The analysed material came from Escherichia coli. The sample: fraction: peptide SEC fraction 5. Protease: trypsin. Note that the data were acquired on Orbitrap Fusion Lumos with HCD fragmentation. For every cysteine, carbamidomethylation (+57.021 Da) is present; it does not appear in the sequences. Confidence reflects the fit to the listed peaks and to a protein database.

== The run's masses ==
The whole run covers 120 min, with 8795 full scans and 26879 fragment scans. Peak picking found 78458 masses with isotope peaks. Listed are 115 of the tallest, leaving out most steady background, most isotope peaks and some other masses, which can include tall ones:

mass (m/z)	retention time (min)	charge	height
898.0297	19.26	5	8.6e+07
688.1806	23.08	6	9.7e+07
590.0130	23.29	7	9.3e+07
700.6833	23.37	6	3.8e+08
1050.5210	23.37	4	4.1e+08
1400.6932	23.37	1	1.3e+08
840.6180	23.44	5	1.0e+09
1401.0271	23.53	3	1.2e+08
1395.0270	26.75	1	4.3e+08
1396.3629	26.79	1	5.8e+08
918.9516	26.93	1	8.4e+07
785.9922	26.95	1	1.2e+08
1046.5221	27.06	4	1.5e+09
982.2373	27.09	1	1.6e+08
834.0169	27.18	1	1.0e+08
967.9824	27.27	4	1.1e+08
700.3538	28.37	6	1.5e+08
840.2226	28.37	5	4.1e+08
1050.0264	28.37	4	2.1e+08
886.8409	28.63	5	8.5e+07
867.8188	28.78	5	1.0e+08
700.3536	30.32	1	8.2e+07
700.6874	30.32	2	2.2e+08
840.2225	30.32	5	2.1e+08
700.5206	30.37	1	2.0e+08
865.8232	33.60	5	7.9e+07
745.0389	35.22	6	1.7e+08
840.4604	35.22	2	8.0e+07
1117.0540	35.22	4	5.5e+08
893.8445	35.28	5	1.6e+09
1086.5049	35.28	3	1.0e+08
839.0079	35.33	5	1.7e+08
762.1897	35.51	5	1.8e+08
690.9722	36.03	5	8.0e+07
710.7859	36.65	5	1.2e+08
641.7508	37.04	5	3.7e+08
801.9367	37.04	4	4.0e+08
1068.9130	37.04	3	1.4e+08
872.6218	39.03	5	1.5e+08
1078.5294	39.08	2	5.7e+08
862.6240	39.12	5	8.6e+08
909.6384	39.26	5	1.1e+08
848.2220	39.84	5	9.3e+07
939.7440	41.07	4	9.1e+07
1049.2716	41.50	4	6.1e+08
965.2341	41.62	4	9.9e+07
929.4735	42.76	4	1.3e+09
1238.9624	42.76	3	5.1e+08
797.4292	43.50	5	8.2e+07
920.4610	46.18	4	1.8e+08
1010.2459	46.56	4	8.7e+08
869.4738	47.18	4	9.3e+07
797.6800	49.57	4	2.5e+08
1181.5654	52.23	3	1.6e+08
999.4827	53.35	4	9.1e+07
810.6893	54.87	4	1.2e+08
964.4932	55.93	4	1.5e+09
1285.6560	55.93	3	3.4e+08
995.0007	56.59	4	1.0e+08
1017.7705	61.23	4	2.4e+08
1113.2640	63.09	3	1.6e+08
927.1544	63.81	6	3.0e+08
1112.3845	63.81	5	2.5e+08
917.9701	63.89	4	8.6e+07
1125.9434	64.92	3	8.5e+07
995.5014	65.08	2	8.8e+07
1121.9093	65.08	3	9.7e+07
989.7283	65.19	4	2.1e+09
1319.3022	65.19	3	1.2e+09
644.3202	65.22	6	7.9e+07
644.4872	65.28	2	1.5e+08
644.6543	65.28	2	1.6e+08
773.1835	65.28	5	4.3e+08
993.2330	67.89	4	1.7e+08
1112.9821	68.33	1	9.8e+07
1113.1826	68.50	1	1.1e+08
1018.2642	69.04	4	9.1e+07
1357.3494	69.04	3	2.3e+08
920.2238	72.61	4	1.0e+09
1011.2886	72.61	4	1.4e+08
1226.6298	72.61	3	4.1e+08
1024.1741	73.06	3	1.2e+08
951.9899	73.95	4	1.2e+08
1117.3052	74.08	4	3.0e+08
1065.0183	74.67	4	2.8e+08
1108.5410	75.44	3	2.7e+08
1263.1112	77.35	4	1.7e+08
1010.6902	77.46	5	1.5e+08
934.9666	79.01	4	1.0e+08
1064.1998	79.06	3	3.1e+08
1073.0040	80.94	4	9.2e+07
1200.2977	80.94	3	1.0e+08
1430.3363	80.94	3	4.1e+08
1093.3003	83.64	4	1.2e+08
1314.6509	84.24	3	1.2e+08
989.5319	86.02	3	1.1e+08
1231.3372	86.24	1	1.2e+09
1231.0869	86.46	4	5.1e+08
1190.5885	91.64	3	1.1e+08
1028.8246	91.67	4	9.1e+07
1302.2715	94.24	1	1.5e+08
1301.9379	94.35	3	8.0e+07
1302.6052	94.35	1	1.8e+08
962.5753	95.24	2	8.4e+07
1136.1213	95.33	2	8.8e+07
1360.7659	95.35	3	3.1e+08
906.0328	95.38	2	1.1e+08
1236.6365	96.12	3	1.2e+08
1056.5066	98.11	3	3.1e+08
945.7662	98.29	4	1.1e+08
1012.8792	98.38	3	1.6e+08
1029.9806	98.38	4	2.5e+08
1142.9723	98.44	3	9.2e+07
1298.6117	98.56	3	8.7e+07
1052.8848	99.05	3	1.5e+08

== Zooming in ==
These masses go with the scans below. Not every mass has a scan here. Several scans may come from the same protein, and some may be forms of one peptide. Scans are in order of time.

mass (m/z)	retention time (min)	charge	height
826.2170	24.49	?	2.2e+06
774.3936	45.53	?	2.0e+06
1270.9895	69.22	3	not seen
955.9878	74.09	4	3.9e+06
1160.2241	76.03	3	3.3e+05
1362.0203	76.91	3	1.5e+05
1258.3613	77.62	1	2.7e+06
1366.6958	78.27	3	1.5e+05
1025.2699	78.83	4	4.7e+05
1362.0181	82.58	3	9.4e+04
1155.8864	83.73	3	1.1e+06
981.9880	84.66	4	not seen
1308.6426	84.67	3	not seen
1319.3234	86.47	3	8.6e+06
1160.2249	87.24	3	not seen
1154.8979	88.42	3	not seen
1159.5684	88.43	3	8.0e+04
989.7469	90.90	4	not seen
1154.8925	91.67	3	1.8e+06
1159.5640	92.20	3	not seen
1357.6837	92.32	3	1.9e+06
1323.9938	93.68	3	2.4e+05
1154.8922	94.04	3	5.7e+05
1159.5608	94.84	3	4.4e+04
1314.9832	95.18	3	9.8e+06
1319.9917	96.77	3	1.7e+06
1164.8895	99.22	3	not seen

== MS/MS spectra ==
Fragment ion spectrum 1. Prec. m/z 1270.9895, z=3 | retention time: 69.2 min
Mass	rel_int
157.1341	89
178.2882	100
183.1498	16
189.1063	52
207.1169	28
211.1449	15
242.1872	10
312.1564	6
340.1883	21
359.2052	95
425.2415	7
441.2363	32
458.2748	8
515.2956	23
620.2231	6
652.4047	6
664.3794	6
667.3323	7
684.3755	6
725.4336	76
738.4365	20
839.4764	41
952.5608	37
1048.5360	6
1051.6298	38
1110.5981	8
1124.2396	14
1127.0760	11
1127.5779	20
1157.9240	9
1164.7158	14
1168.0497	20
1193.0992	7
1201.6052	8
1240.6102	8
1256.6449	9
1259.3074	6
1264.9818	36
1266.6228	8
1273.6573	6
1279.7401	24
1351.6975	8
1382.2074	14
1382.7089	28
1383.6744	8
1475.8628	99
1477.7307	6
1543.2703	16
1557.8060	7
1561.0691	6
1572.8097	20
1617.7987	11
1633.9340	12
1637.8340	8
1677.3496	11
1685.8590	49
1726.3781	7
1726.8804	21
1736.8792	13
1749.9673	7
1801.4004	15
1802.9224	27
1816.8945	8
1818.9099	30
Top hit: PIETPEGPNIGLINSLSVYAQTNEYGFLETPYRK
ID confidence: 90%
Source protein: DNA-directed RNA polymerase subunit beta (rpoB, P0A8V4)
Annotated peaks:
- 664.3794: y5
- 1110.5981: y9
- 1273.6573: y10
- 1617.7987: y13
- 1816.8945: y15
- 1240.6102: y21 2+
- 1382.2074: y24 2+
- 1572.8097: y28 2+
- 1685.8590: y30 2+
- 1157.9240: y31 3+
- 211.1449: b2
- 340.1883: b3
- 441.2363: b4
- 667.3323: b6
- 1048.5360: b10
- 1256.6449: y10-NH3
- 1677.3496: y30-NH3 2+
- 1201.6052: b12-NH3
- 183.1498: a2
- 1264.9818: precursor-H2O 3+
- 1382.7089: y24 2+ 13C

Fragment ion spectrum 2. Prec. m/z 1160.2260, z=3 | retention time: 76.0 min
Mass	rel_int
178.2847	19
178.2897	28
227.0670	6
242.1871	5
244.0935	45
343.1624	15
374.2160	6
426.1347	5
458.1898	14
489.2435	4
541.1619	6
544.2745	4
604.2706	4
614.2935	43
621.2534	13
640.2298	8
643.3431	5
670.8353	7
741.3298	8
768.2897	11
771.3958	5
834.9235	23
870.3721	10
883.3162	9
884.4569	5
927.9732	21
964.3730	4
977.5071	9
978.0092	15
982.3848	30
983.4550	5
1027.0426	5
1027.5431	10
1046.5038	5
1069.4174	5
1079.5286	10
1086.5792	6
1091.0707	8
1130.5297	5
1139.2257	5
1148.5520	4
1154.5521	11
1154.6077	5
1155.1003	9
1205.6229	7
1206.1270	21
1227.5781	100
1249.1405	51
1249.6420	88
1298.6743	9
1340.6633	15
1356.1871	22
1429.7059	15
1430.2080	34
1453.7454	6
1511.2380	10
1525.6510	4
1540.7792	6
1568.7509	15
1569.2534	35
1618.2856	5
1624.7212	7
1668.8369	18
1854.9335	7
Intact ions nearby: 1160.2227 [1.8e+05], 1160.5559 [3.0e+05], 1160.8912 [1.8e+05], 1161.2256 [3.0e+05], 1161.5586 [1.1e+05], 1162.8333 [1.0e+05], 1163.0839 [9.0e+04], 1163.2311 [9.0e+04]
Top hit: DQVDYM[Oxidation]DVSTQQVVSVGASLIPFLEHDDANR[Methyl]
ID confidence: 60%
Alternatives: DQVDYM[Oxidation]DVSTQQVVSVGASLIPFLEHDD[Methyl]ANR, probability 25%; DQVDYM[Oxidation]DVSTQQVVSVGASLIPFLEHD[Methyl]DANR, probability 5%
Source protein: DNA-directed RNA polymerase subunit beta (rpoB, P0A8V4)
Annotated peaks, assuming the first:
- 374.2160: y3
- 489.2435: y4
- 604.2706: y5
- 741.3298: y6
- 870.3721: y7
- 983.4550: y8
- 1130.5297: y9
- 1227.5781: y10
- 614.2935: y10 2+
- 1340.6633: y11
- 670.8353: y11 2+
- 1453.7454: y12
- 1540.7792: y13
- 1668.8369: y15
- 834.9235: y15 2+
- 884.4569: y16 2+
- 1854.9335: y17
- 927.9732: y17 2+
- 977.5071: y18 2+
- 1027.0426: y19 2+
- 1091.0707: y20 2+
- 1155.1003: y21 2+
- 1205.6229: y22 2+
- 1249.1405: y23 2+
- 1298.6743: y24 2+
- 1356.1871: y25 2+
- 1429.7059: y26 2+
- 1511.2380: y27 2+
- 1568.7509: y28 2+
- 1618.2856: y29 2+
- 244.0935: b2
- 343.1624: b3
- 458.1898: b4
- 621.2534: b5
- 768.2897: b6
- 883.3162: b7
- 982.3848: b8
- 1069.4174: b9
- 1525.6510: b13
- 1624.7212: b14
- 227.0670: b2-NH3
- 964.3730: b8-H2O
- 1154.5521: precursor-NH3 3+
- 426.1347: int DYM[Oxidation]
- 541.1619: int DYM[Oxidation]D
- 978.0092: y18 2+ 13C
- 1027.5431: y19 2+ 13C
- 1249.6420: y23 2+ 13C
- 1430.2080: y26 2+ 13C
- 1569.2534: y28 2+ 13C

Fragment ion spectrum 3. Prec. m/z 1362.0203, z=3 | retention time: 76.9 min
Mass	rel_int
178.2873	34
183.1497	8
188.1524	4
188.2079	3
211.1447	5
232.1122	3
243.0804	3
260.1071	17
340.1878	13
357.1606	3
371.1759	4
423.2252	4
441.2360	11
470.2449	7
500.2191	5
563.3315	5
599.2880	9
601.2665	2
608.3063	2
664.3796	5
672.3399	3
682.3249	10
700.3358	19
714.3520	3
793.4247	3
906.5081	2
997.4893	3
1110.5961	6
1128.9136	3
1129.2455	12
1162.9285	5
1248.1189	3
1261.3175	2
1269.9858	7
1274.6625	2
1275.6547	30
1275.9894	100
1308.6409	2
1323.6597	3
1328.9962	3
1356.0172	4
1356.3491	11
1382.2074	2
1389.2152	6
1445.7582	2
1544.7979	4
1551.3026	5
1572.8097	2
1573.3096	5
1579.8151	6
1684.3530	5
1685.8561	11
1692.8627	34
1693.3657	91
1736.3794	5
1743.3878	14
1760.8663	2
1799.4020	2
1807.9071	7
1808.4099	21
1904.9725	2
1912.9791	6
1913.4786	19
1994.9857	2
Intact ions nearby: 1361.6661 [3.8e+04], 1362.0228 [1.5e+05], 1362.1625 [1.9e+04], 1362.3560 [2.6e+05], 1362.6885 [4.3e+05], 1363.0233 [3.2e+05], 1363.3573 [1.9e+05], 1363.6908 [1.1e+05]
Top hit: VCPIETPEGPNIGLINSLSVYAQTNE[Methyl]YGFLETPYRK
ID confidence: 35%
Source protein: DNA-directed RNA polymerase subunit beta (rpoB, P0A8V4), if the peptide is right
Annotated peaks:
- 563.3315: y4
- 664.3796: y5
- 793.4247: y6
- 906.5081: y7
- 1110.5961: y9
- 997.4893: y16 2+
- 1389.2152: y24 2+
- 1445.7582: y25 2+
- 1551.3026: y27 2+
- 1579.8151: y28 2+
- 1692.8627: y30 2+
- 1743.3878: y31 2+
- 1807.9071: y32 2+
- 1912.9791: y34 2+
- 1275.6547: y34 3+
- 1328.9962: y35 3+
- 260.1071: b2
- 357.1606: b3
- 470.2449: b4
- 599.2880: b5
- 700.3358: b6
- 1904.9725: b18
- 1684.3530: y30-NH3 2+
- 1799.4020: y32-NH3 2+
- 682.3249: b6-H2O
- 1572.8097: b15-H2O
- 232.1122: a2
- 672.3399: a6
- 1356.0172: precursor-H2O 3+
- 1356.3491: precursor-NH3 3+
- 340.1878: int PIE
- 371.1759: int CPI
- 441.2360: int PIET
- 500.2191: int CPIE
- 608.3063: int PEGPNI
- 1275.9894: y34 3+ 13C
- 1693.3657: y30 2+ 13C
- 1808.4099: y32 2+ 13C
- 1913.4786: y34 2+ 13C

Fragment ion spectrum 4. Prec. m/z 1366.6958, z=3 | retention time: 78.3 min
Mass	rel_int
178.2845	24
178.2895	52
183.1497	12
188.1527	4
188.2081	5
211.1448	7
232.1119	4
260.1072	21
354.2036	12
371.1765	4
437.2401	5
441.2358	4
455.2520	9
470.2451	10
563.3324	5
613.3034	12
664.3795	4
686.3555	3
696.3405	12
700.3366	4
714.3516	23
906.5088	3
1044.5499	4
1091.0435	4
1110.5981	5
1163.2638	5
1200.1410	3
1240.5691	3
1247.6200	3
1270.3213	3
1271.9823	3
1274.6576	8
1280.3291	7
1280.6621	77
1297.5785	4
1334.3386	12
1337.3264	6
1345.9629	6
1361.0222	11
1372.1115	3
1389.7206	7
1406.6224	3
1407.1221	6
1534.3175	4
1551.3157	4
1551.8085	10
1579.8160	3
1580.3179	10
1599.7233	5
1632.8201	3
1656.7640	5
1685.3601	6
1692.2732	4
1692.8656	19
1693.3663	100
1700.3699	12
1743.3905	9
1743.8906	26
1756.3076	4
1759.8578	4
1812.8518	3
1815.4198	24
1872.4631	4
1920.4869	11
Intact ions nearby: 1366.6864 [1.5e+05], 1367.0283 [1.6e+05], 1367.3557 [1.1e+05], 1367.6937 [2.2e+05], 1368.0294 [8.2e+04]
Top hit: VCPIE[Methyl]TPEGPNIGLINSLSVYAQTNE[Methyl]YGFLETPYRK
ID confidence: 40%
Source protein: DNA-directed RNA polymerase subunit beta (rpoB, P0A8V4), if the peptide is right
Annotated peaks:
- 563.3324: y4
- 664.3795: y5
- 906.5088: y7
- 1110.5981: y9
- 1759.8578: y14
- 1247.6200: y21 2+
- 1551.3157: y27 2+
- 1579.8160: y28 2+
- 1692.8656: y30 2+
- 1743.3905: y31 2+
- 1280.3291: y34 3+
- 260.1072: b2
- 470.2451: b4
- 613.3034: b5
- 714.3516: b6
- 696.3405: b6-H2O
- 232.1119: a2
- 686.3555: a6
- 1361.0222: precursor-NH3 3+
- 354.2036: int PIE[Methyl]
- 371.1765: int CPI
- 441.2358: int LETP
- 455.2520: int PIE[Methyl]T
- 1551.8085: y27 2+ 13C
- 1580.3179: y28 2+ 13C
- 1743.8906: y31 2+ 13C

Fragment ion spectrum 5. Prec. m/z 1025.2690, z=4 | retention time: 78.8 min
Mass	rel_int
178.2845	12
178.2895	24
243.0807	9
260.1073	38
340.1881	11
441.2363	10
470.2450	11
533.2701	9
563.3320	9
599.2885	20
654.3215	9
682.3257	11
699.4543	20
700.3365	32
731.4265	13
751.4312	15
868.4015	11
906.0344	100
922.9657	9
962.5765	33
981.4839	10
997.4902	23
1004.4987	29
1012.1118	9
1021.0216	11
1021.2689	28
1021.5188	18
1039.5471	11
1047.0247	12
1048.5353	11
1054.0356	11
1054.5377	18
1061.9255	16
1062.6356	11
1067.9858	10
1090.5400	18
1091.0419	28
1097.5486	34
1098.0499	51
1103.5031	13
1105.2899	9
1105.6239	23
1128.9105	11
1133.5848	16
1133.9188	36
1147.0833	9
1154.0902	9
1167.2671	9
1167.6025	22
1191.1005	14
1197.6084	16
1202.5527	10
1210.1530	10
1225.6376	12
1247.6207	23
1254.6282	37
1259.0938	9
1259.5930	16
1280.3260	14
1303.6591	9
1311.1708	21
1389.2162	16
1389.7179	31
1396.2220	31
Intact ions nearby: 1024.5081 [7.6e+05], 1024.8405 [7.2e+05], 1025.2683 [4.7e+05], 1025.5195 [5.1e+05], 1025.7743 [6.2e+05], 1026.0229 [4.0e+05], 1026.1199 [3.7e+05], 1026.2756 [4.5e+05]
Top hit: VCPIETPEGPNIGLINSLSVYAQTNE[Methyl]YGFLE[Methyl]TPYRK
ID confidence: 30%
Source protein: DNA-directed RNA polymerase subunit beta (rpoB, P0A8V4), if the peptide is right
Annotated peaks:
- 563.3320: y4
- 922.9657: y15 2+
- 1004.4987: y16 2+
- 1054.0356: y17 2+
- 1097.5486: y18 2+
- 1154.0902: y19 2+
- 1197.6084: y20 2+
- 1254.6282: y21 2+
- 1311.1708: y22 2+
- 1396.2220: y24 2+
- 1133.5848: y30 3+
- 1167.2671: y31 3+
- 1280.3260: y34 3+
- 260.1073: b2
- 470.2450: b4
- 599.2885: b5
- 700.3365: b6
- 682.3257: b6-H2O
- 1021.0216: precursor-NH3 4+
- 340.1881: int PIE
- 441.2363: int PIET
- 1021.2689: precursor-NH3 4+ 13C
- 1021.5188: precursor-NH3 4+ 13C2
- 1054.5377: y17 2+ 13C
- 1098.0499: y18 2+ 13C
- 1133.9188: y30 3+ 13C
- 1167.6025: y31 3+ 13C

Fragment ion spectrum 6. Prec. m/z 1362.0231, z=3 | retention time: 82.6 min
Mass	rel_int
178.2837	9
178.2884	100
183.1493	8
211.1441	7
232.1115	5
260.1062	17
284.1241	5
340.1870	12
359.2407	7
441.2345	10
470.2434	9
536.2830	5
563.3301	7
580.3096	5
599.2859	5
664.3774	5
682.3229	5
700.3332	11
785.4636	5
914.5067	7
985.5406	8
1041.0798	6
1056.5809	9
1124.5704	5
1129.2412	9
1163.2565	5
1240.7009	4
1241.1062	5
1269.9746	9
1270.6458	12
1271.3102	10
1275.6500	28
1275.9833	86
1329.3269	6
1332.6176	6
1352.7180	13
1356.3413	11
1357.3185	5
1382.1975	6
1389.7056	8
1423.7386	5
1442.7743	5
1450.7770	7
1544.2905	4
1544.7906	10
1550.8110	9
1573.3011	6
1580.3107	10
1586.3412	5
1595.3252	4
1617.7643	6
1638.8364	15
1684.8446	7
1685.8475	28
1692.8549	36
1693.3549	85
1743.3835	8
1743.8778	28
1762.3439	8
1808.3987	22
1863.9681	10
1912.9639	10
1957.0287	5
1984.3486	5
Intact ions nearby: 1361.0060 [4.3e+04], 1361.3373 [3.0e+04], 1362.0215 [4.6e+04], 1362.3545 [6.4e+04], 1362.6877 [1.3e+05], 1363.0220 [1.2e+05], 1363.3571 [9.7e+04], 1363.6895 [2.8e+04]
Top hit: VCPIETPE[Methyl]GPNIGLINSLSVYAQTNEYGFLETPYRK
ID confidence: 35%
Source protein: DNA-directed RNA polymerase subunit beta (rpoB, P0A8V4), if the peptide is right
Annotated peaks:
- 563.3301: y4
- 664.3774: y5
- 1382.1975: y24 2+
- 1544.2905: y27 2+
- 1692.8549: y30 2+
- 1743.3835: y31 2+
- 1912.9639: y34 2+
- 1275.6500: y34 3+
- 260.1062: b2
- 470.2434: b4
- 599.2859: b5
- 700.3332: b6
- 682.3229: b6-H2O
- 232.1115: a2
- 1356.3413: precursor-NH3 3+
- 1275.9833: y34 3+ 13C
- 1544.7906: y27 2+ 13C
- 1693.3549: y30 2+ 13C
- 1743.8778: y31 2+ 13C

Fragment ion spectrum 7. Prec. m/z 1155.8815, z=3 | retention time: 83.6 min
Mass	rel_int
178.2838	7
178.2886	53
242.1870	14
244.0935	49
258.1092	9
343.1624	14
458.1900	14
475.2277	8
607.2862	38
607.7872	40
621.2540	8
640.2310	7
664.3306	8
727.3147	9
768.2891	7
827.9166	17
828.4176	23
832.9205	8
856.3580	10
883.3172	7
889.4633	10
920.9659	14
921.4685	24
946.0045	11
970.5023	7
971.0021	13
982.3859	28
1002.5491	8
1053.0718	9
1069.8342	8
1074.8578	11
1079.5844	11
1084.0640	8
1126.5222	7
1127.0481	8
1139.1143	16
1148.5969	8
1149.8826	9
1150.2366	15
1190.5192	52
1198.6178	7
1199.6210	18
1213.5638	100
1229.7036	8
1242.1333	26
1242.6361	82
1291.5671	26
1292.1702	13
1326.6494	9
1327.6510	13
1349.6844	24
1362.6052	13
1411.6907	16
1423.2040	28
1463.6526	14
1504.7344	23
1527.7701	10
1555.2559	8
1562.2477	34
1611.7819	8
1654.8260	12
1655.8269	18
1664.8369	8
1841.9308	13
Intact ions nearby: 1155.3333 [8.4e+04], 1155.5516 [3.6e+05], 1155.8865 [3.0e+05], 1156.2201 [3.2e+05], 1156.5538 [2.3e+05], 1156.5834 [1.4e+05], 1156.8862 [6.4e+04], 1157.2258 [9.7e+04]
Top hit: DQVDYM[Oxidation]DVSTQ[Deamidated]QVVSVGASLIPFLEHDDANR
ID confidence: 85%
Alternatives: DQVDYM[Oxidation]DVSTQQ[Deamidated]VVSVGASLIPFLEHDDANR, probability 10%
Source protein: DNA-directed RNA polymerase subunit beta (rpoB, P0A8V4)
Annotated peaks, assuming the first:
- 475.2277: y4
- 727.3147: y6
- 856.3580: y7
- 1213.5638: y10
- 607.2862: y10 2+
- 1326.6494: y11
- 1654.8260: y15
- 827.9166: y15 2+
- 920.9659: y17 2+
- 970.5023: y18 2+
- 1084.0640: y20 2+
- 1148.5969: y21 2+
- 1242.6361: y23 2+
- 1292.1702: y24 2+
- 1349.6844: y25 2+
- 1423.2040: y26 2+
- 1504.7344: y27 2+
- 1562.2477: y28 2+
- 1611.7819: y29 2+
- 1074.8578: y29 3+
- 244.0935: b2
- 343.1624: b3
- 458.1900: b4
- 621.2540: b5
- 768.2891: b6
- 883.3172: b7
- 982.3859: b8
- 1149.8826: precursor-H2O 3+
- 258.1092: int Q[Deamidated]Q
- 607.7872: y10 2+ 13C
- 828.4176: y15 2+ 13C
- 921.4685: y17 2+ 13C
- 971.0021: y18 2+ 13C
- 1327.6510: y11 13C
- 1655.8269: y15 13C

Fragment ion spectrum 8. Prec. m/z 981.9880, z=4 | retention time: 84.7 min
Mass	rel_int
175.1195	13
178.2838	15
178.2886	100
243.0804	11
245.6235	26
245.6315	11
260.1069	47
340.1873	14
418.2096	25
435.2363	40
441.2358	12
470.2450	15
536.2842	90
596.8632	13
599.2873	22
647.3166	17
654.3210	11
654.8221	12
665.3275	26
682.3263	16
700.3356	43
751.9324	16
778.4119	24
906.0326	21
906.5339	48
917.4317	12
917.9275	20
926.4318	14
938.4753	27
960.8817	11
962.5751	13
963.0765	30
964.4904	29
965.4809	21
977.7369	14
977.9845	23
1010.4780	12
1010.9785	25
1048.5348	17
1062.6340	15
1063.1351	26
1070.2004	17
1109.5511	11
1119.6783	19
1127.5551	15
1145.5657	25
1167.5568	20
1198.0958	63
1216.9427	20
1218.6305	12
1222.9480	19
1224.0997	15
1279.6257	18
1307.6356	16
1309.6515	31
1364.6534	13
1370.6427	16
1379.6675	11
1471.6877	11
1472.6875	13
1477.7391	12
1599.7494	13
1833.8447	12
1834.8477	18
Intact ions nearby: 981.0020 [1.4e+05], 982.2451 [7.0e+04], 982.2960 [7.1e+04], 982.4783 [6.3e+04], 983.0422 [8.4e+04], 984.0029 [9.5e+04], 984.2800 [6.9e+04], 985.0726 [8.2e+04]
Top hit: VCPIETPEGPNIGLINSLSVYAQTN[Ammonia-loss]EYGFLETPYR
ID confidence: 25%
Alternatives: VCPIETPEGPNIGLINSLSVYAQ[Ammonia-loss]TNEYGFLETPYR, probability 10%
Source protein: DNA-directed RNA polymerase subunit beta (rpoB, P0A8V4), if the peptide is right
Annotated peaks, assuming the first:
- 175.1195: y1
- 435.2363: y3
- 536.2842: y4
- 665.3275: y5
- 778.4119: y6
- 1145.5657: y9
- 1834.8477: y15
- 917.9275: y15 2+
- 1010.9785: y17 2+
- 1309.6515: y23 2+
- 260.1069: b2
- 470.2450: b4
- 599.2873: b5
- 700.3356: b6
- 926.4318: b8
- 1307.6356: b12
- 1364.6534: b13
- 1477.7391: b14
- 418.2096: y3-NH3
- 647.3166: y5-H2O
- 964.4904: y8-H2O
- 965.4809: y8-NH3
- 1127.5551: y9-H2O
- 682.3263: b6-H2O
- 340.1873: int PIE
- 441.2358: int PIET

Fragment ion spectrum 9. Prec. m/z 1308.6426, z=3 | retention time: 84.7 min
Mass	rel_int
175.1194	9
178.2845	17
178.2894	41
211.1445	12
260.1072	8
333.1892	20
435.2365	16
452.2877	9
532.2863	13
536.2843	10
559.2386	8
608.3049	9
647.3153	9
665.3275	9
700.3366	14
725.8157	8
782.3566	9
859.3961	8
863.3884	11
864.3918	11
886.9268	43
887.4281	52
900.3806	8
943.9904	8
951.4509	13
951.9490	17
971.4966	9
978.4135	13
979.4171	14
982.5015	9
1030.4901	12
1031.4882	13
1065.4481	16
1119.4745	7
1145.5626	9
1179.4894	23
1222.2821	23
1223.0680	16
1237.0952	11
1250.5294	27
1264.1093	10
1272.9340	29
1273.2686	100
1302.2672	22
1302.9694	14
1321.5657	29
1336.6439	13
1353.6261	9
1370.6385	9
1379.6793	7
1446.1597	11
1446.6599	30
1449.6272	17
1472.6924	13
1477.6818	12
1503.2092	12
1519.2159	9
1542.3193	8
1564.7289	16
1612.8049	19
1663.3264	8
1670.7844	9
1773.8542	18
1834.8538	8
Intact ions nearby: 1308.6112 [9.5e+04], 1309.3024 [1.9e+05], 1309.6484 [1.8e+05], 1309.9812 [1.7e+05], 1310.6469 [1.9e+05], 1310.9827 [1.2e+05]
Top hit: VCPIETPEGPNIGLINSLSVYAQTNE[Dehydrated]YGFLETPYR
ID confidence: 35%
Source protein: DNA-directed RNA polymerase subunit beta (rpoB, P0A8V4), if the peptide is right
Annotated peaks:
- 175.1194: y1
- 435.2365: y3
- 536.2843: y4
- 665.3275: y5
- 982.5015: y8
- 1145.5626: y9
- 1370.6385: y11
- 1670.7844: y14
- 1612.8049: y29 2+
- 1663.3264: y30 2+
- 1222.2821: y33 3+
- 260.1072: b2
- 700.3366: b6
- 647.3153: y5-H2O
- 1353.6261: y11-NH3
- 1302.9694: precursor-NH3 3+

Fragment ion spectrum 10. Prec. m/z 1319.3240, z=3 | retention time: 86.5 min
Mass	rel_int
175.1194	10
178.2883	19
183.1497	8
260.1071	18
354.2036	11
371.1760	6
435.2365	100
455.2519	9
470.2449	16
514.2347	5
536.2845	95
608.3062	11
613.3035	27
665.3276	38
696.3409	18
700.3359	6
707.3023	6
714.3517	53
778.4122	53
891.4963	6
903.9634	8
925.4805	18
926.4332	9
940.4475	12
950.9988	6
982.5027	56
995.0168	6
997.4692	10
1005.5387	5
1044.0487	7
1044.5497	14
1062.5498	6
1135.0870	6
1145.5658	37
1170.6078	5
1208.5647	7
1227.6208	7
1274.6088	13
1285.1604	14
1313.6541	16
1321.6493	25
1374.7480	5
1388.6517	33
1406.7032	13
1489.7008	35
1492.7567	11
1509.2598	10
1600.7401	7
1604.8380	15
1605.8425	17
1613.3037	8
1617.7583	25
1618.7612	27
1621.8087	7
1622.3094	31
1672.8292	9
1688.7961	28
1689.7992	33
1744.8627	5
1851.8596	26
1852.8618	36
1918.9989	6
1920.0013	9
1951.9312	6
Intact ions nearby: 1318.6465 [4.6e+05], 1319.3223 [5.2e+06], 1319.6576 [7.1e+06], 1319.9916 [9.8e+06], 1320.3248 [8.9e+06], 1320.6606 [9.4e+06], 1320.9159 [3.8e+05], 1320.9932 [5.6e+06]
Top hit: VCPIE[Methyl]TPEGPNIGLINSLSVYAQTNEYGFLETPYR
ID confidence: 90%
Source protein: DNA-directed RNA polymerase subunit beta (rpoB, P0A8V4)
Annotated peaks:
- 175.1194: y1
- 435.2365: y3
- 536.2845: y4
- 665.3276: y5
- 778.4122: y6
- 925.4805: y7
- 982.5027: y8
- 1145.5658: y9
- 1274.6088: y10
- 1388.6517: y11
- 1489.7008: y12
- 1617.7583: y13
- 1688.7961: y14
- 1851.8596: y15
- 926.4332: y15 2+
- 1621.8087: y29 2+
- 260.1071: b2
- 470.2449: b4
- 613.3035: b5
- 714.3517: b6
- 940.4475: b8
- 997.4692: b9
- 1208.5647: b11
- 1321.6493: b12
- 1604.8380: b15
- 1918.9989: b18
- 1600.7401: y13-NH3
- 1613.3037: y29-NH3 2+
- 696.3409: b6-H2O
- 1313.6541: precursor-NH3 3+
- 354.2036: int PIE[Methyl]
- 371.1760: int CPI
- 455.2519: int PIE[Methyl]T
- 514.2347: int CPIE[Methyl]
- 608.3062: int PEGPNI
- 1605.8425: b15 13C
- 1618.7612: y13 13C
- 1689.7992: y14 13C
- 1852.8618: y15 13C
- 1920.0013: b18 13C

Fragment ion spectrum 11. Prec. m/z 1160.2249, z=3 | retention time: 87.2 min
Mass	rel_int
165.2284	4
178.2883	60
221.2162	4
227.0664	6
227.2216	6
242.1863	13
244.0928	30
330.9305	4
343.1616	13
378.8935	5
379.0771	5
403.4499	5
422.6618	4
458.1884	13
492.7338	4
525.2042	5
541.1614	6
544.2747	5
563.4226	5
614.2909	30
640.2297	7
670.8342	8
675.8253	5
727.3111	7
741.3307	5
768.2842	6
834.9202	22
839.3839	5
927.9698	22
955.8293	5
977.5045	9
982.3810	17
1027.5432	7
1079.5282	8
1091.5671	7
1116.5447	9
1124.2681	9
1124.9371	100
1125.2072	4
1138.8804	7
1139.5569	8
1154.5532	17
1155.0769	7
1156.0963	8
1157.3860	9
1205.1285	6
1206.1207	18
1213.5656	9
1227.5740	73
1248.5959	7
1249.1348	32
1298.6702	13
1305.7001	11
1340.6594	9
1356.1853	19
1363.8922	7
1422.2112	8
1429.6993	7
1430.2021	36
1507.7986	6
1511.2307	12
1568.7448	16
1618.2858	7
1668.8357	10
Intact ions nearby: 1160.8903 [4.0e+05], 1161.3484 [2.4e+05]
Top hit: DQVDYM[Oxidation]DVSTQQVVSVGASLIPFLE[Methyl]HDDANR
ID confidence: 25%
Alternatives: DQVDYM[Oxidation]DVSTQQVVSVGASLIPFLEHD[Methyl]DANR, probability 5%; DQVDYM[Oxidation]DVSTQQVVSVGASLIPFLEHDD[Methyl]ANR, probability 5%
Source protein: DNA-directed RNA polymerase subunit beta (rpoB, P0A8V4), if the peptide is right
Annotated peaks, assuming the first:
- 727.3111: y6
- 1227.5740: y10
- 614.2909: y10 2+
- 1340.6594: y11
- 670.8342: y11 2+
- 1668.8357: y15
- 834.9202: y15 2+
- 927.9698: y17 2+
- 977.5045: y18 2+
- 1249.1348: y23 2+
- 1298.6702: y24 2+
- 1356.1853: y25 2+
- 1429.6993: y26 2+
- 1511.2307: y27 2+
- 1568.7448: y28 2+
- 1618.2858: y29 2+
- 244.0928: b2
- 343.1616: b3
- 458.1884: b4
- 768.2842: b6
- 982.3810: b8
- 227.0664: b2-NH3
- 1138.8804: precursor-CH4SO 3+
- 1154.5532: precursor-NH3 3+
- 525.2042: int VDYM[Oxidation]
- 541.1614: int DYM[Oxidation]D

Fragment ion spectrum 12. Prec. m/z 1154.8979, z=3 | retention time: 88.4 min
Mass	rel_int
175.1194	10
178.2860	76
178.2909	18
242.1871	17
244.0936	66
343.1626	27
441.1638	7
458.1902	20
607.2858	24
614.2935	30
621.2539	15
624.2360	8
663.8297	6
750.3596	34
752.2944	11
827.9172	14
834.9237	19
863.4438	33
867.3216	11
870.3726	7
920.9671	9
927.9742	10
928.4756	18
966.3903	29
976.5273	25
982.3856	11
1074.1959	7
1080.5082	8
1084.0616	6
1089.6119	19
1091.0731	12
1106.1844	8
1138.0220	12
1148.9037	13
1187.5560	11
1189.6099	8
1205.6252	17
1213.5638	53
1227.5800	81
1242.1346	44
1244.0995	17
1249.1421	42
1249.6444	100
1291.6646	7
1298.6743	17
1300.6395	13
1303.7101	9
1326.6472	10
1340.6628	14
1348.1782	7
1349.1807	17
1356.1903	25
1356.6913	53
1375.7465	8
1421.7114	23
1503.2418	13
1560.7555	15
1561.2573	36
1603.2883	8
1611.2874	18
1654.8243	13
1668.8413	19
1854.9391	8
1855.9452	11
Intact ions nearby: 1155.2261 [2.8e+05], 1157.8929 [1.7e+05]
Top hit: DQVDYMDVSTQQVVSVGASLIPFLE[Methyl]HDDANR
ID confidence: 20%
Alternatives: DQVDYMDVSTQQVVSVGASLIPFLEHD[Methyl]DANR, probability 10%; DQVDYMDVSTQQVVSVGASLIPFLEHDD[Methyl]ANR, probability 10%
Source protein: DNA-directed RNA polymerase subunit beta (rpoB, P0A8V4), if the peptide is right
Annotated peaks, assuming the first:
- 175.1194: y1
- 870.3726: y7
- 1227.5800: y10
- 614.2935: y10 2+
- 1340.6628: y11
- 1668.8413: y15
- 834.9237: y15 2+
- 1854.9391: y17
- 927.9742: y17 2+
- 1091.0731: y20 2+
- 1205.6252: y22 2+
- 1249.1421: y23 2+
- 1298.6743: y24 2+
- 1356.1903: y25 2+
- 1421.7114: y26 2+
- 1503.2418: y27 2+
- 1560.7555: y28 2+
- 244.0936: b2
- 343.1626: b3
- 458.1902: b4
- 621.2539: b5
- 752.2944: b6
- 867.3216: b7
- 966.3903: b8
- 441.1638: b4-NH3
- 928.4756: y17 2+ 13C
- 1249.6444: y23 2+ 13C
- 1356.6913: y25 2+ 13C
- 1561.2573: y28 2+ 13C
- 1855.9452: y17 13C

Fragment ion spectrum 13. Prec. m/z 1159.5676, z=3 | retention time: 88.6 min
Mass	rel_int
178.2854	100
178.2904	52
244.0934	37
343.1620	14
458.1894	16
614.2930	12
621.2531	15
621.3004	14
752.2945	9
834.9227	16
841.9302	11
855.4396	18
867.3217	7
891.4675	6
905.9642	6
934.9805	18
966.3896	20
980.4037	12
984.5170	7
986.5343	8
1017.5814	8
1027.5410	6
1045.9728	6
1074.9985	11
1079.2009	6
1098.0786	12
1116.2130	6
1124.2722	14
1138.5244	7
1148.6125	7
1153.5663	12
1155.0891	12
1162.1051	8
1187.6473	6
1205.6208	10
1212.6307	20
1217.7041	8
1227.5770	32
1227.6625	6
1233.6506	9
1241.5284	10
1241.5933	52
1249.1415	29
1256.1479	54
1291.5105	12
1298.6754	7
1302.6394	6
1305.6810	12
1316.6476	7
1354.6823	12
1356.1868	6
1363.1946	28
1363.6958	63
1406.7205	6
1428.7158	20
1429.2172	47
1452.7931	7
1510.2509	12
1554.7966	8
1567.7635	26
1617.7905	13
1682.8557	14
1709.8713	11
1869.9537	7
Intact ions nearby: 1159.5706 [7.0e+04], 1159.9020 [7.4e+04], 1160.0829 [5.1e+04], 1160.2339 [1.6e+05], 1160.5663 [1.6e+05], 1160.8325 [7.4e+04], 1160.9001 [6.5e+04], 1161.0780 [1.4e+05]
Top hit: none found

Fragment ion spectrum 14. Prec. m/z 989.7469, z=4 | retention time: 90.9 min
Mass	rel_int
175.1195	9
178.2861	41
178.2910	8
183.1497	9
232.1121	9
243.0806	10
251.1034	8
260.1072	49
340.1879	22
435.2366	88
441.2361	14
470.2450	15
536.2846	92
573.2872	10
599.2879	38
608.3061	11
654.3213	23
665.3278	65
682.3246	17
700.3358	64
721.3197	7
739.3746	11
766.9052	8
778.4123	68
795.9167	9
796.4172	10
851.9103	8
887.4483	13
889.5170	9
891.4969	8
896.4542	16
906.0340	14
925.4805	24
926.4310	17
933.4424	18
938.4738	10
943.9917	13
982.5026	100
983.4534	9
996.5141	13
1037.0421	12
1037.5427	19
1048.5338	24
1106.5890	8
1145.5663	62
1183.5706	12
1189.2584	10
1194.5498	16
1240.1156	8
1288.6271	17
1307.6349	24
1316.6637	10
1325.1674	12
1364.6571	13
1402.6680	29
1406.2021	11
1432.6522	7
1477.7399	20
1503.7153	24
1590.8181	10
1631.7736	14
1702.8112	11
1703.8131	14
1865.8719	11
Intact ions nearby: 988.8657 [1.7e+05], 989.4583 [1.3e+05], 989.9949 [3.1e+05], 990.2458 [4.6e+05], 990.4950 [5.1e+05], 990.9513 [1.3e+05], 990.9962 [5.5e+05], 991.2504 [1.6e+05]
Same neutral mass as scan 10, at another charge, but 4 min later. A modification may sit on another residue here, which would move the fragments between the two sites. Shared peaks include that scan's y1, y3, y4, y5, y6, y7, y8 and y9.
Top hit: VCPIETPEGPNIGLINSLSVYAQTNE[Methyl]YGFLETPYR
ID confidence: 90%
Source protein: DNA-directed RNA polymerase subunit beta (rpoB, P0A8V4)
Annotated peaks:
- 175.1195: y1
- 435.2366: y3
- 536.2846: y4
- 665.3278: y5
- 778.4123: y6
- 925.4805: y7
- 982.5026: y8
- 1145.5663: y9
- 573.2872: y9 2+
- 1288.6271: y10
- 1402.6680: y11
- 1503.7153: y12
- 1631.7736: y13
- 1702.8112: y14
- 851.9103: y14 2+
- 1865.8719: y15
- 933.4424: y15 2+
- 1183.5706: y20 2+
- 1240.1156: y21 2+
- 1325.1674: y23 2+
- 260.1072: b2
- 470.2450: b4
- 599.2879: b5
- 700.3358: b6
- 926.4310: b8
- 983.4534: b9
- 1194.5498: b11
- 1307.6349: b12
- 1364.6571: b13
- 1477.7399: b14
- 1590.8181: b15
- 1316.6637: y23-NH3 2+
- 682.3246: b6-H2O
- 232.1121: a2
- 340.1879: int PIE
- 441.2361: int PIET
- 608.3061: int PEGPNI
- 1703.8131: y14 13C

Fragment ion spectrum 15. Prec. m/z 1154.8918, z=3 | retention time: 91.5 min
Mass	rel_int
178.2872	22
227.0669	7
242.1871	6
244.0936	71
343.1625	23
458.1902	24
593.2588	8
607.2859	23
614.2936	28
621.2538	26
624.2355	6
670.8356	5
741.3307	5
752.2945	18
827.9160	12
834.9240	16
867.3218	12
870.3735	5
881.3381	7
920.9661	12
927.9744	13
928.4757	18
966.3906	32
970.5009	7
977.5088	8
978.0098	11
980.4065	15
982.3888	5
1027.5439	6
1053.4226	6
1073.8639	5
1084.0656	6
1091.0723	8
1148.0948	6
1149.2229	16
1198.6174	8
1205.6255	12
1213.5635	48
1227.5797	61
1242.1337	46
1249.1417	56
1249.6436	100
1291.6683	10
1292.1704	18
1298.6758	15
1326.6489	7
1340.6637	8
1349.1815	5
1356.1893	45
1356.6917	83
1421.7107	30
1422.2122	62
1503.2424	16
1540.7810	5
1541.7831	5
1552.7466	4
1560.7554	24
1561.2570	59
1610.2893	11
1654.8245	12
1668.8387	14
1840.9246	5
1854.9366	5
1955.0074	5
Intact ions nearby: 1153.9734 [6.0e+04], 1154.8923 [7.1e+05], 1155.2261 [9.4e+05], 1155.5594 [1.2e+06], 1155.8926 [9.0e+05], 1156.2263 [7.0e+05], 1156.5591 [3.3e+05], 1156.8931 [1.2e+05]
Top hit: no reliable match

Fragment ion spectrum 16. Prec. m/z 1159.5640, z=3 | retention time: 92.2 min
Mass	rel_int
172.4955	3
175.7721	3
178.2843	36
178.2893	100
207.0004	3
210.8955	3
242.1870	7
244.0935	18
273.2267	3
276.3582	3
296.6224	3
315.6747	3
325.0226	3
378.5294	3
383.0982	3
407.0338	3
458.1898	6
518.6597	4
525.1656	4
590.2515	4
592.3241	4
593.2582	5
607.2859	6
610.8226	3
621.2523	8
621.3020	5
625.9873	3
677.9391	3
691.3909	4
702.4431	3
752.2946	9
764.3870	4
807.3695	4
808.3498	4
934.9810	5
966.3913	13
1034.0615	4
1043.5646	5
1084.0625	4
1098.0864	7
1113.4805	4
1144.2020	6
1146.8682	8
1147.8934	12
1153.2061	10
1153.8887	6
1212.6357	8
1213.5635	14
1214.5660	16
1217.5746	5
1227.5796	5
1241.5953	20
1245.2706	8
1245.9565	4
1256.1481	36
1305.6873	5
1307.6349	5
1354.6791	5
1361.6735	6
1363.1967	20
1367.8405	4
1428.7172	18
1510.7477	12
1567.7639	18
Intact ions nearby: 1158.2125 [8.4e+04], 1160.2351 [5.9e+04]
Top hit: no peptide assigned

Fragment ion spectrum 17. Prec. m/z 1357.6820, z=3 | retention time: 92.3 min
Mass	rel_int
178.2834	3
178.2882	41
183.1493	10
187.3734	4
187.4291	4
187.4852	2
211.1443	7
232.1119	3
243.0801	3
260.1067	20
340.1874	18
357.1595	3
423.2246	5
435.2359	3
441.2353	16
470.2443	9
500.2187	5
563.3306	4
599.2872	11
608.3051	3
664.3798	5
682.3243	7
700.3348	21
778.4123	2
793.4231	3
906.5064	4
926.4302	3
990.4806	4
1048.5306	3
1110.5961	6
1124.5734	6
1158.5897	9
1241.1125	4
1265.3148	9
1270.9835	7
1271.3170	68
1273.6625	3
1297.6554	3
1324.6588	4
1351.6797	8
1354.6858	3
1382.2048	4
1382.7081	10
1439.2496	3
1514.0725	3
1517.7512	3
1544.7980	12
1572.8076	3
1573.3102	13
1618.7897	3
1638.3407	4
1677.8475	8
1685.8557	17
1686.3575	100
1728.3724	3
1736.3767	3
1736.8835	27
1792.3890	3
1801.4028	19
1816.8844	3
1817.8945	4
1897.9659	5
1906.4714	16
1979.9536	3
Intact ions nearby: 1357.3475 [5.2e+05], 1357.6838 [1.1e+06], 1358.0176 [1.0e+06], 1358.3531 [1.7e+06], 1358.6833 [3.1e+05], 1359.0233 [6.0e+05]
Relative to scan 1, the neutral mass is about 260.08 Da heavier. Shared peaks include that scan's y5, y9 and y10.
Top hit: VCPIETPEGPNIGLINSLSVYAQTN[Deamidated]EYGFLETPYRK
ID confidence: 80%
Alternatives: VCPIETPEGPNIGLIN[Deamidated]SLSVYAQTNEYGFLETPYRK, probability 10%
Source protein: DNA-directed RNA polymerase subunit beta (rpoB, P0A8V4)
Annotated peaks, assuming the first:
- 563.3306: y4
- 664.3798: y5
- 793.4231: y6
- 906.5064: y7
- 1110.5961: y9
- 1273.6625: y10
- 1517.7512: y12
- 1618.7897: y13
- 1817.8945: y15
- 1241.1125: y21 2+
- 1297.6554: y22 2+
- 1382.7081: y24 2+
- 1439.2496: y25 2+
- 1544.7980: y27 2+
- 1573.3102: y28 2+
- 1686.3575: y30 2+
- 1736.8835: y31 2+
- 1801.4028: y32 2+
- 1906.4714: y34 2+
- 1271.3170: y34 3+
- 1324.6588: y35 3+
- 260.1067: b2
- 357.1595: b3
- 470.2443: b4
- 599.2872: b5
- 700.3348: b6
- 926.4302: b8
- 1677.8475: y30-NH3 2+
- 1728.3724: y31-NH3 2+
- 1792.3890: y32-H2O 2+
- 1897.9659: y34-NH3 2+
- 682.3243: b6-H2O
- 1572.8076: b15-H2O
- 232.1119: a2
- 1351.6797: precursor-H2O 3+
- 183.1493: int PI-CO
- 211.1443: int PI
- 340.1874: int PIE
- 441.2353: int PIET
- 500.2187: int CPIE
- 608.3051: int PEGPNI

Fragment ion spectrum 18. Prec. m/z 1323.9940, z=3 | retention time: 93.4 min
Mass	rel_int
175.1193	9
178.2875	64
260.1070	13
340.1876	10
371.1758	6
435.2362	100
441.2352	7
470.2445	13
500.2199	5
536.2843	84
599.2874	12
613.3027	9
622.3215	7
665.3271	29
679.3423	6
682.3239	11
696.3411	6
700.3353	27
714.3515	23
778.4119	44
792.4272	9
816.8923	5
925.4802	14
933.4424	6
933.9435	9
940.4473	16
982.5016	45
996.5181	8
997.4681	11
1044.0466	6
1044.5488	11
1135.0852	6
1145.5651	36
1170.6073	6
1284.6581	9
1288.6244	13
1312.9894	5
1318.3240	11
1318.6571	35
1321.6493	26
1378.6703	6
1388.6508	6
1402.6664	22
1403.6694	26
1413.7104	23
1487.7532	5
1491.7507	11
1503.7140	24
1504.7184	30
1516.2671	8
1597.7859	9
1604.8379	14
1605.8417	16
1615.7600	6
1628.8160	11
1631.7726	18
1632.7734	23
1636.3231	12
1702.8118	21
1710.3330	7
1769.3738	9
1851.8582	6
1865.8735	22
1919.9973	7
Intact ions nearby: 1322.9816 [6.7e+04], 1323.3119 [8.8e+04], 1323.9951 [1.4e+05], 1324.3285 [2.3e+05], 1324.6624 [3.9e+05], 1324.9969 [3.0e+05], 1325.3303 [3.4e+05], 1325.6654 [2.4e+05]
Top hit: no reliable match

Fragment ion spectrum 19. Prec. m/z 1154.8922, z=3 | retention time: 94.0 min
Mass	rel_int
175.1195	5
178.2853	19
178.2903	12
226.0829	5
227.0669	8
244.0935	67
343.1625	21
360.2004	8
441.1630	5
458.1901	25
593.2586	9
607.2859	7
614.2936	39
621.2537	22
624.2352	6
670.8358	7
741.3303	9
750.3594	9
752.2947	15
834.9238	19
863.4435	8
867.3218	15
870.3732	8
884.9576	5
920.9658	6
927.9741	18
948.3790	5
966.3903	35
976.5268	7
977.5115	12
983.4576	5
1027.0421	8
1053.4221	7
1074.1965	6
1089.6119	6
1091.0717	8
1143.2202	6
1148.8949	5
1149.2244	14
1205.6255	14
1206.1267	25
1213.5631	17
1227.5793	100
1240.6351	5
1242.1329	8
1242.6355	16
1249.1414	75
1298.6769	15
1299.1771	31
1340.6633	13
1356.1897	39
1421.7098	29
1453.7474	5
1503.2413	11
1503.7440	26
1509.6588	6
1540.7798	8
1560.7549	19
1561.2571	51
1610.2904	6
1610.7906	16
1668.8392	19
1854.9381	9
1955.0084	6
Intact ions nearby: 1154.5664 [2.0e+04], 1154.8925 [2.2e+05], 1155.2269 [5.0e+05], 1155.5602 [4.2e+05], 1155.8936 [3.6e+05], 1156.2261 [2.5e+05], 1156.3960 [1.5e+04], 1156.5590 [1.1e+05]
Top hit: no reliable match

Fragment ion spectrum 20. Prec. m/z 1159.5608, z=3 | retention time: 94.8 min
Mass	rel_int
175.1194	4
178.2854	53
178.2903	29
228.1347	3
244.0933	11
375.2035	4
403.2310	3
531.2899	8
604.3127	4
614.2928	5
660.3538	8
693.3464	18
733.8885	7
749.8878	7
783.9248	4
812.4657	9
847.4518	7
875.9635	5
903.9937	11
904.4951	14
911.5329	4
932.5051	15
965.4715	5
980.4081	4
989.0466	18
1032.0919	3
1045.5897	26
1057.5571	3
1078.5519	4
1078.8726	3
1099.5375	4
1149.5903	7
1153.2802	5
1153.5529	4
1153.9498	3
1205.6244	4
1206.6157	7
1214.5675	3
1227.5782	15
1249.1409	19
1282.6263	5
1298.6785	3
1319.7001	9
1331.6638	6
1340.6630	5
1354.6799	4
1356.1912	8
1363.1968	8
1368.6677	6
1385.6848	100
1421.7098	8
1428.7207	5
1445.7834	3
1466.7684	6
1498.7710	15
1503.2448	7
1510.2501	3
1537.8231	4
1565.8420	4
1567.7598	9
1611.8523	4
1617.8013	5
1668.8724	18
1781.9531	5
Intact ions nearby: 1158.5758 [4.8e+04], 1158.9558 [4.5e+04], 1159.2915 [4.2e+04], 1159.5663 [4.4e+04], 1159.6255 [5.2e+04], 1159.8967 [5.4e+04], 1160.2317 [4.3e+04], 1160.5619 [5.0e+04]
Top hit: unassigned

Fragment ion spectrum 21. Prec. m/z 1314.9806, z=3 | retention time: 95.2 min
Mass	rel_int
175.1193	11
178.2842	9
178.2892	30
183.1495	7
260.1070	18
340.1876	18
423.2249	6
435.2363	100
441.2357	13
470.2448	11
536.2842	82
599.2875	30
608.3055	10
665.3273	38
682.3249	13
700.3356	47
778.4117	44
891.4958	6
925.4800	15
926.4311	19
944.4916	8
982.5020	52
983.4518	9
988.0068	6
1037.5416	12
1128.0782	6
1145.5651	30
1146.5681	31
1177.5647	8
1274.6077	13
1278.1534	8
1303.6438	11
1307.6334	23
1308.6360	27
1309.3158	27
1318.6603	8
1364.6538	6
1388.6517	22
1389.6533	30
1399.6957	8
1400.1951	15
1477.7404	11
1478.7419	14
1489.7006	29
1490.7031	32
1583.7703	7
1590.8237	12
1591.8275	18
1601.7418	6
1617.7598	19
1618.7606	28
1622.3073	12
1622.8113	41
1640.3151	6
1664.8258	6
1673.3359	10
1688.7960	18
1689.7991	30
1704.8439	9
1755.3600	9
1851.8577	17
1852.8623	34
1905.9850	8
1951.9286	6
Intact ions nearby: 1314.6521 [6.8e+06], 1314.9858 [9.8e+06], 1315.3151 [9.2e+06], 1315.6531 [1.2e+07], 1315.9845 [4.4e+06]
Compared with scan 10, this peptide measures about 13.03 Da lighter. Recurring here: that scan's y8, y9, y10, y11, y12, y13, y14 and y15.
Top hit: VCPIETPEGPNIGLIN[Deamidated]SLSVYAQTNEYGFLETPYR
ID confidence: 75%
Source protein: DNA-directed RNA polymerase subunit beta (rpoB, P0A8V4), if the peptide is right
Annotated peaks:
- 175.1193: y1
- 435.2363: y3
- 536.2842: y4
- 665.3273: y5
- 778.4117: y6
- 925.4800: y7
- 982.5020: y8
- 1145.5651: y9
- 1274.6077: y10
- 1388.6517: y11
- 1489.7006: y12
- 1617.7598: y13
- 1688.7960: y14
- 1851.8577: y15
- 1318.6603: y23 2+
- 1622.3073: y29 2+
- 260.1070: b2
- 470.2448: b4
- 599.2875: b5
- 700.3356: b6
- 926.4311: b8
- 983.4518: b9
- 1307.6334: b12
- 1364.6538: b13
- 1477.7404: b14
- 1590.8237: b15
- 682.3249: b6-H2O
- 340.1876: int PIE
- 441.2357: int PIET
- 608.3055: int PEGPNI
- 1146.5681: y9 13C
- 1308.6360: b12 13C
- 1389.6533: y11 13C
- 1478.7419: b14 13C
- 1490.7031: y12 13C
- 1591.8275: b15 13C
- 1618.7606: y13 13C
- 1622.8113: y29 2+ 13C
- 1689.7991: y14 13C
- 1852.8623: y15 13C

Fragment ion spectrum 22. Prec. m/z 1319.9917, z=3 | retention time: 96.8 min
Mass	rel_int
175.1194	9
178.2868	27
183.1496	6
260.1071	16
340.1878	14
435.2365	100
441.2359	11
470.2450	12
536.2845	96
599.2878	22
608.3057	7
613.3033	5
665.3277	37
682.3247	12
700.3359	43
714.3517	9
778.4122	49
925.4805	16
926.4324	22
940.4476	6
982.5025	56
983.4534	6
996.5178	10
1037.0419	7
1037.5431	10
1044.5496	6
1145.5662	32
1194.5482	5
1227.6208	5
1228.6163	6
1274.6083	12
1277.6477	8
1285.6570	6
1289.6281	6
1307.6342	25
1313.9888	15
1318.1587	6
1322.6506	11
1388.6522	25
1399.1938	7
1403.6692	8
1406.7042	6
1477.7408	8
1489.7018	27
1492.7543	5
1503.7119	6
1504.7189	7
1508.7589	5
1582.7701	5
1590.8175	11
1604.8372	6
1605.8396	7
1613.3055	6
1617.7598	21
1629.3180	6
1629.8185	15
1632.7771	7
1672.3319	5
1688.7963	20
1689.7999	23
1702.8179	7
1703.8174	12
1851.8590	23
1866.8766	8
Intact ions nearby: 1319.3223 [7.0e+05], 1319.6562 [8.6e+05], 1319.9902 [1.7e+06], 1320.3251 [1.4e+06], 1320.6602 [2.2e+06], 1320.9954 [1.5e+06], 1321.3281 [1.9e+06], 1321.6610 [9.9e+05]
Top hit: no confident match

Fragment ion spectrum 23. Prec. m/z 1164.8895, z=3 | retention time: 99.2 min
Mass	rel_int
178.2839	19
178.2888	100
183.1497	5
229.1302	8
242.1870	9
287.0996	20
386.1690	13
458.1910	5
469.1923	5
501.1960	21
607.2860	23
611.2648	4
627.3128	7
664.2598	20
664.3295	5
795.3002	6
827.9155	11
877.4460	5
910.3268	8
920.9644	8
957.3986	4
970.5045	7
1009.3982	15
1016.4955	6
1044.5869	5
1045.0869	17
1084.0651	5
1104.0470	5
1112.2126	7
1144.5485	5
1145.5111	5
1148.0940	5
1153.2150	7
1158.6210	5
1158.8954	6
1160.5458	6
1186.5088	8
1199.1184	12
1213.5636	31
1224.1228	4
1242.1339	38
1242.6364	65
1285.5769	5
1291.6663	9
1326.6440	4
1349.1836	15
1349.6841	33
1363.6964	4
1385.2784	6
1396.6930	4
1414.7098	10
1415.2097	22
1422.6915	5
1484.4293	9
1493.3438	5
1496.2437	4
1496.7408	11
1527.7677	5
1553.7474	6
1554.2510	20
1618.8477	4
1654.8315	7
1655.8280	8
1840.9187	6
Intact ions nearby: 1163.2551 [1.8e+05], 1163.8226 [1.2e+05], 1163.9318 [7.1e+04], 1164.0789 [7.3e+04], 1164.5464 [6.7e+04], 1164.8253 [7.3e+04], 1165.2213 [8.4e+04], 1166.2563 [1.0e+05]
Top hit: unassigned

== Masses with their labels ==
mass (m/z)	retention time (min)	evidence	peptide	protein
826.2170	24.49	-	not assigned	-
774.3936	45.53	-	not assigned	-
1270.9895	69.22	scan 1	PIETPEGPNIGLINSLSVYAQTNEYGFLETPYRK	rpoB
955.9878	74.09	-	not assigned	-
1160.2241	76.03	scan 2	DQVDYM[Oxidation]DVSTQQVVSVGASLIPFLEHDDANR[Methyl] (site uncertain)	rpoB
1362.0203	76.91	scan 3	VCPIETPEGPNIGLINSLSVYAQTNE[Methyl]YGFLETPYRK (only a guess)	rpoB, if the peptide is right
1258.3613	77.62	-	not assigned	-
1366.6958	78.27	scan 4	VCPIE[Methyl]TPEGPNIGLINSLSVYAQTNE[Methyl]YGFLETPYRK (only a guess)	rpoB, if the peptide is right
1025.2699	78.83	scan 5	VCPIETPEGPNIGLINSLSVYAQTNE[Methyl]YGFLE[Methyl]TPYRK (only a guess)	rpoB, if the peptide is right
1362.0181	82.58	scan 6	VCPIETPE[Methyl]GPNIGLINSLSVYAQTNEYGFLETPYRK (only a guess)	rpoB, if the peptide is right
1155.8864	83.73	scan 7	DQVDYM[Oxidation]DVSTQ[Deamidated]QVVSVGASLIPFLEHDDANR (site uncertain)	rpoB
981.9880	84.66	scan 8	VCPIETPEGPNIGLINSLSVYAQTN[Ammonia-loss]EYGFLETPYR (only a guess)	rpoB, if the peptide is right
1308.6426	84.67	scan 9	VCPIETPEGPNIGLINSLSVYAQTNE[Dehydrated]YGFLETPYR (only a guess)	rpoB, if the peptide is right
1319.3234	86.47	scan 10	VCPIE[Methyl]TPEGPNIGLINSLSVYAQTNEYGFLETPYR	rpoB
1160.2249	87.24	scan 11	DQVDYM[Oxidation]DVSTQQVVSVGASLIPFLE[Methyl]HDDANR (only a guess)	rpoB, if the peptide is right
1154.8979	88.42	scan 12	DQVDYMDVSTQQVVSVGASLIPFLE[Methyl]HDDANR (only a guess)	rpoB, if the peptide is right
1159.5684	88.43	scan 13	not assigned	-
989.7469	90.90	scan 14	VCPIETPEGPNIGLINSLSVYAQTNE[Methyl]YGFLETPYR	rpoB
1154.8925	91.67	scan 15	not assigned	-
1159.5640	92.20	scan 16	not assigned	-
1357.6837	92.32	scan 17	VCPIETPEGPNIGLINSLSVYAQTN[Deamidated]EYGFLETPYRK (site uncertain)	rpoB
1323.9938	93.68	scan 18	not assigned	-
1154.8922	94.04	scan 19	not assigned	-
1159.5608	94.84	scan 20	not assigned	-
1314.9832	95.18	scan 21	VCPIETPEGPNIGLIN[Deamidated]SLSVYAQTNEYGFLETPYR (uncertain)	rpoB, if the peptide is right
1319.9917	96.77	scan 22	not assigned	-
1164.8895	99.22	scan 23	not assigned	-

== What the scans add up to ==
- Scans 1, 2, 7, 10, 14 and 17: 4 peptides of DNA-directed RNA polymerase subunit beta (rpoB, P0A8V4). These scans cover residues 558-593 and 648-678 of its 1342 residues. Scans 3, 4, 5, 6, 8, 9, 11, 12 and 21 may belong here too.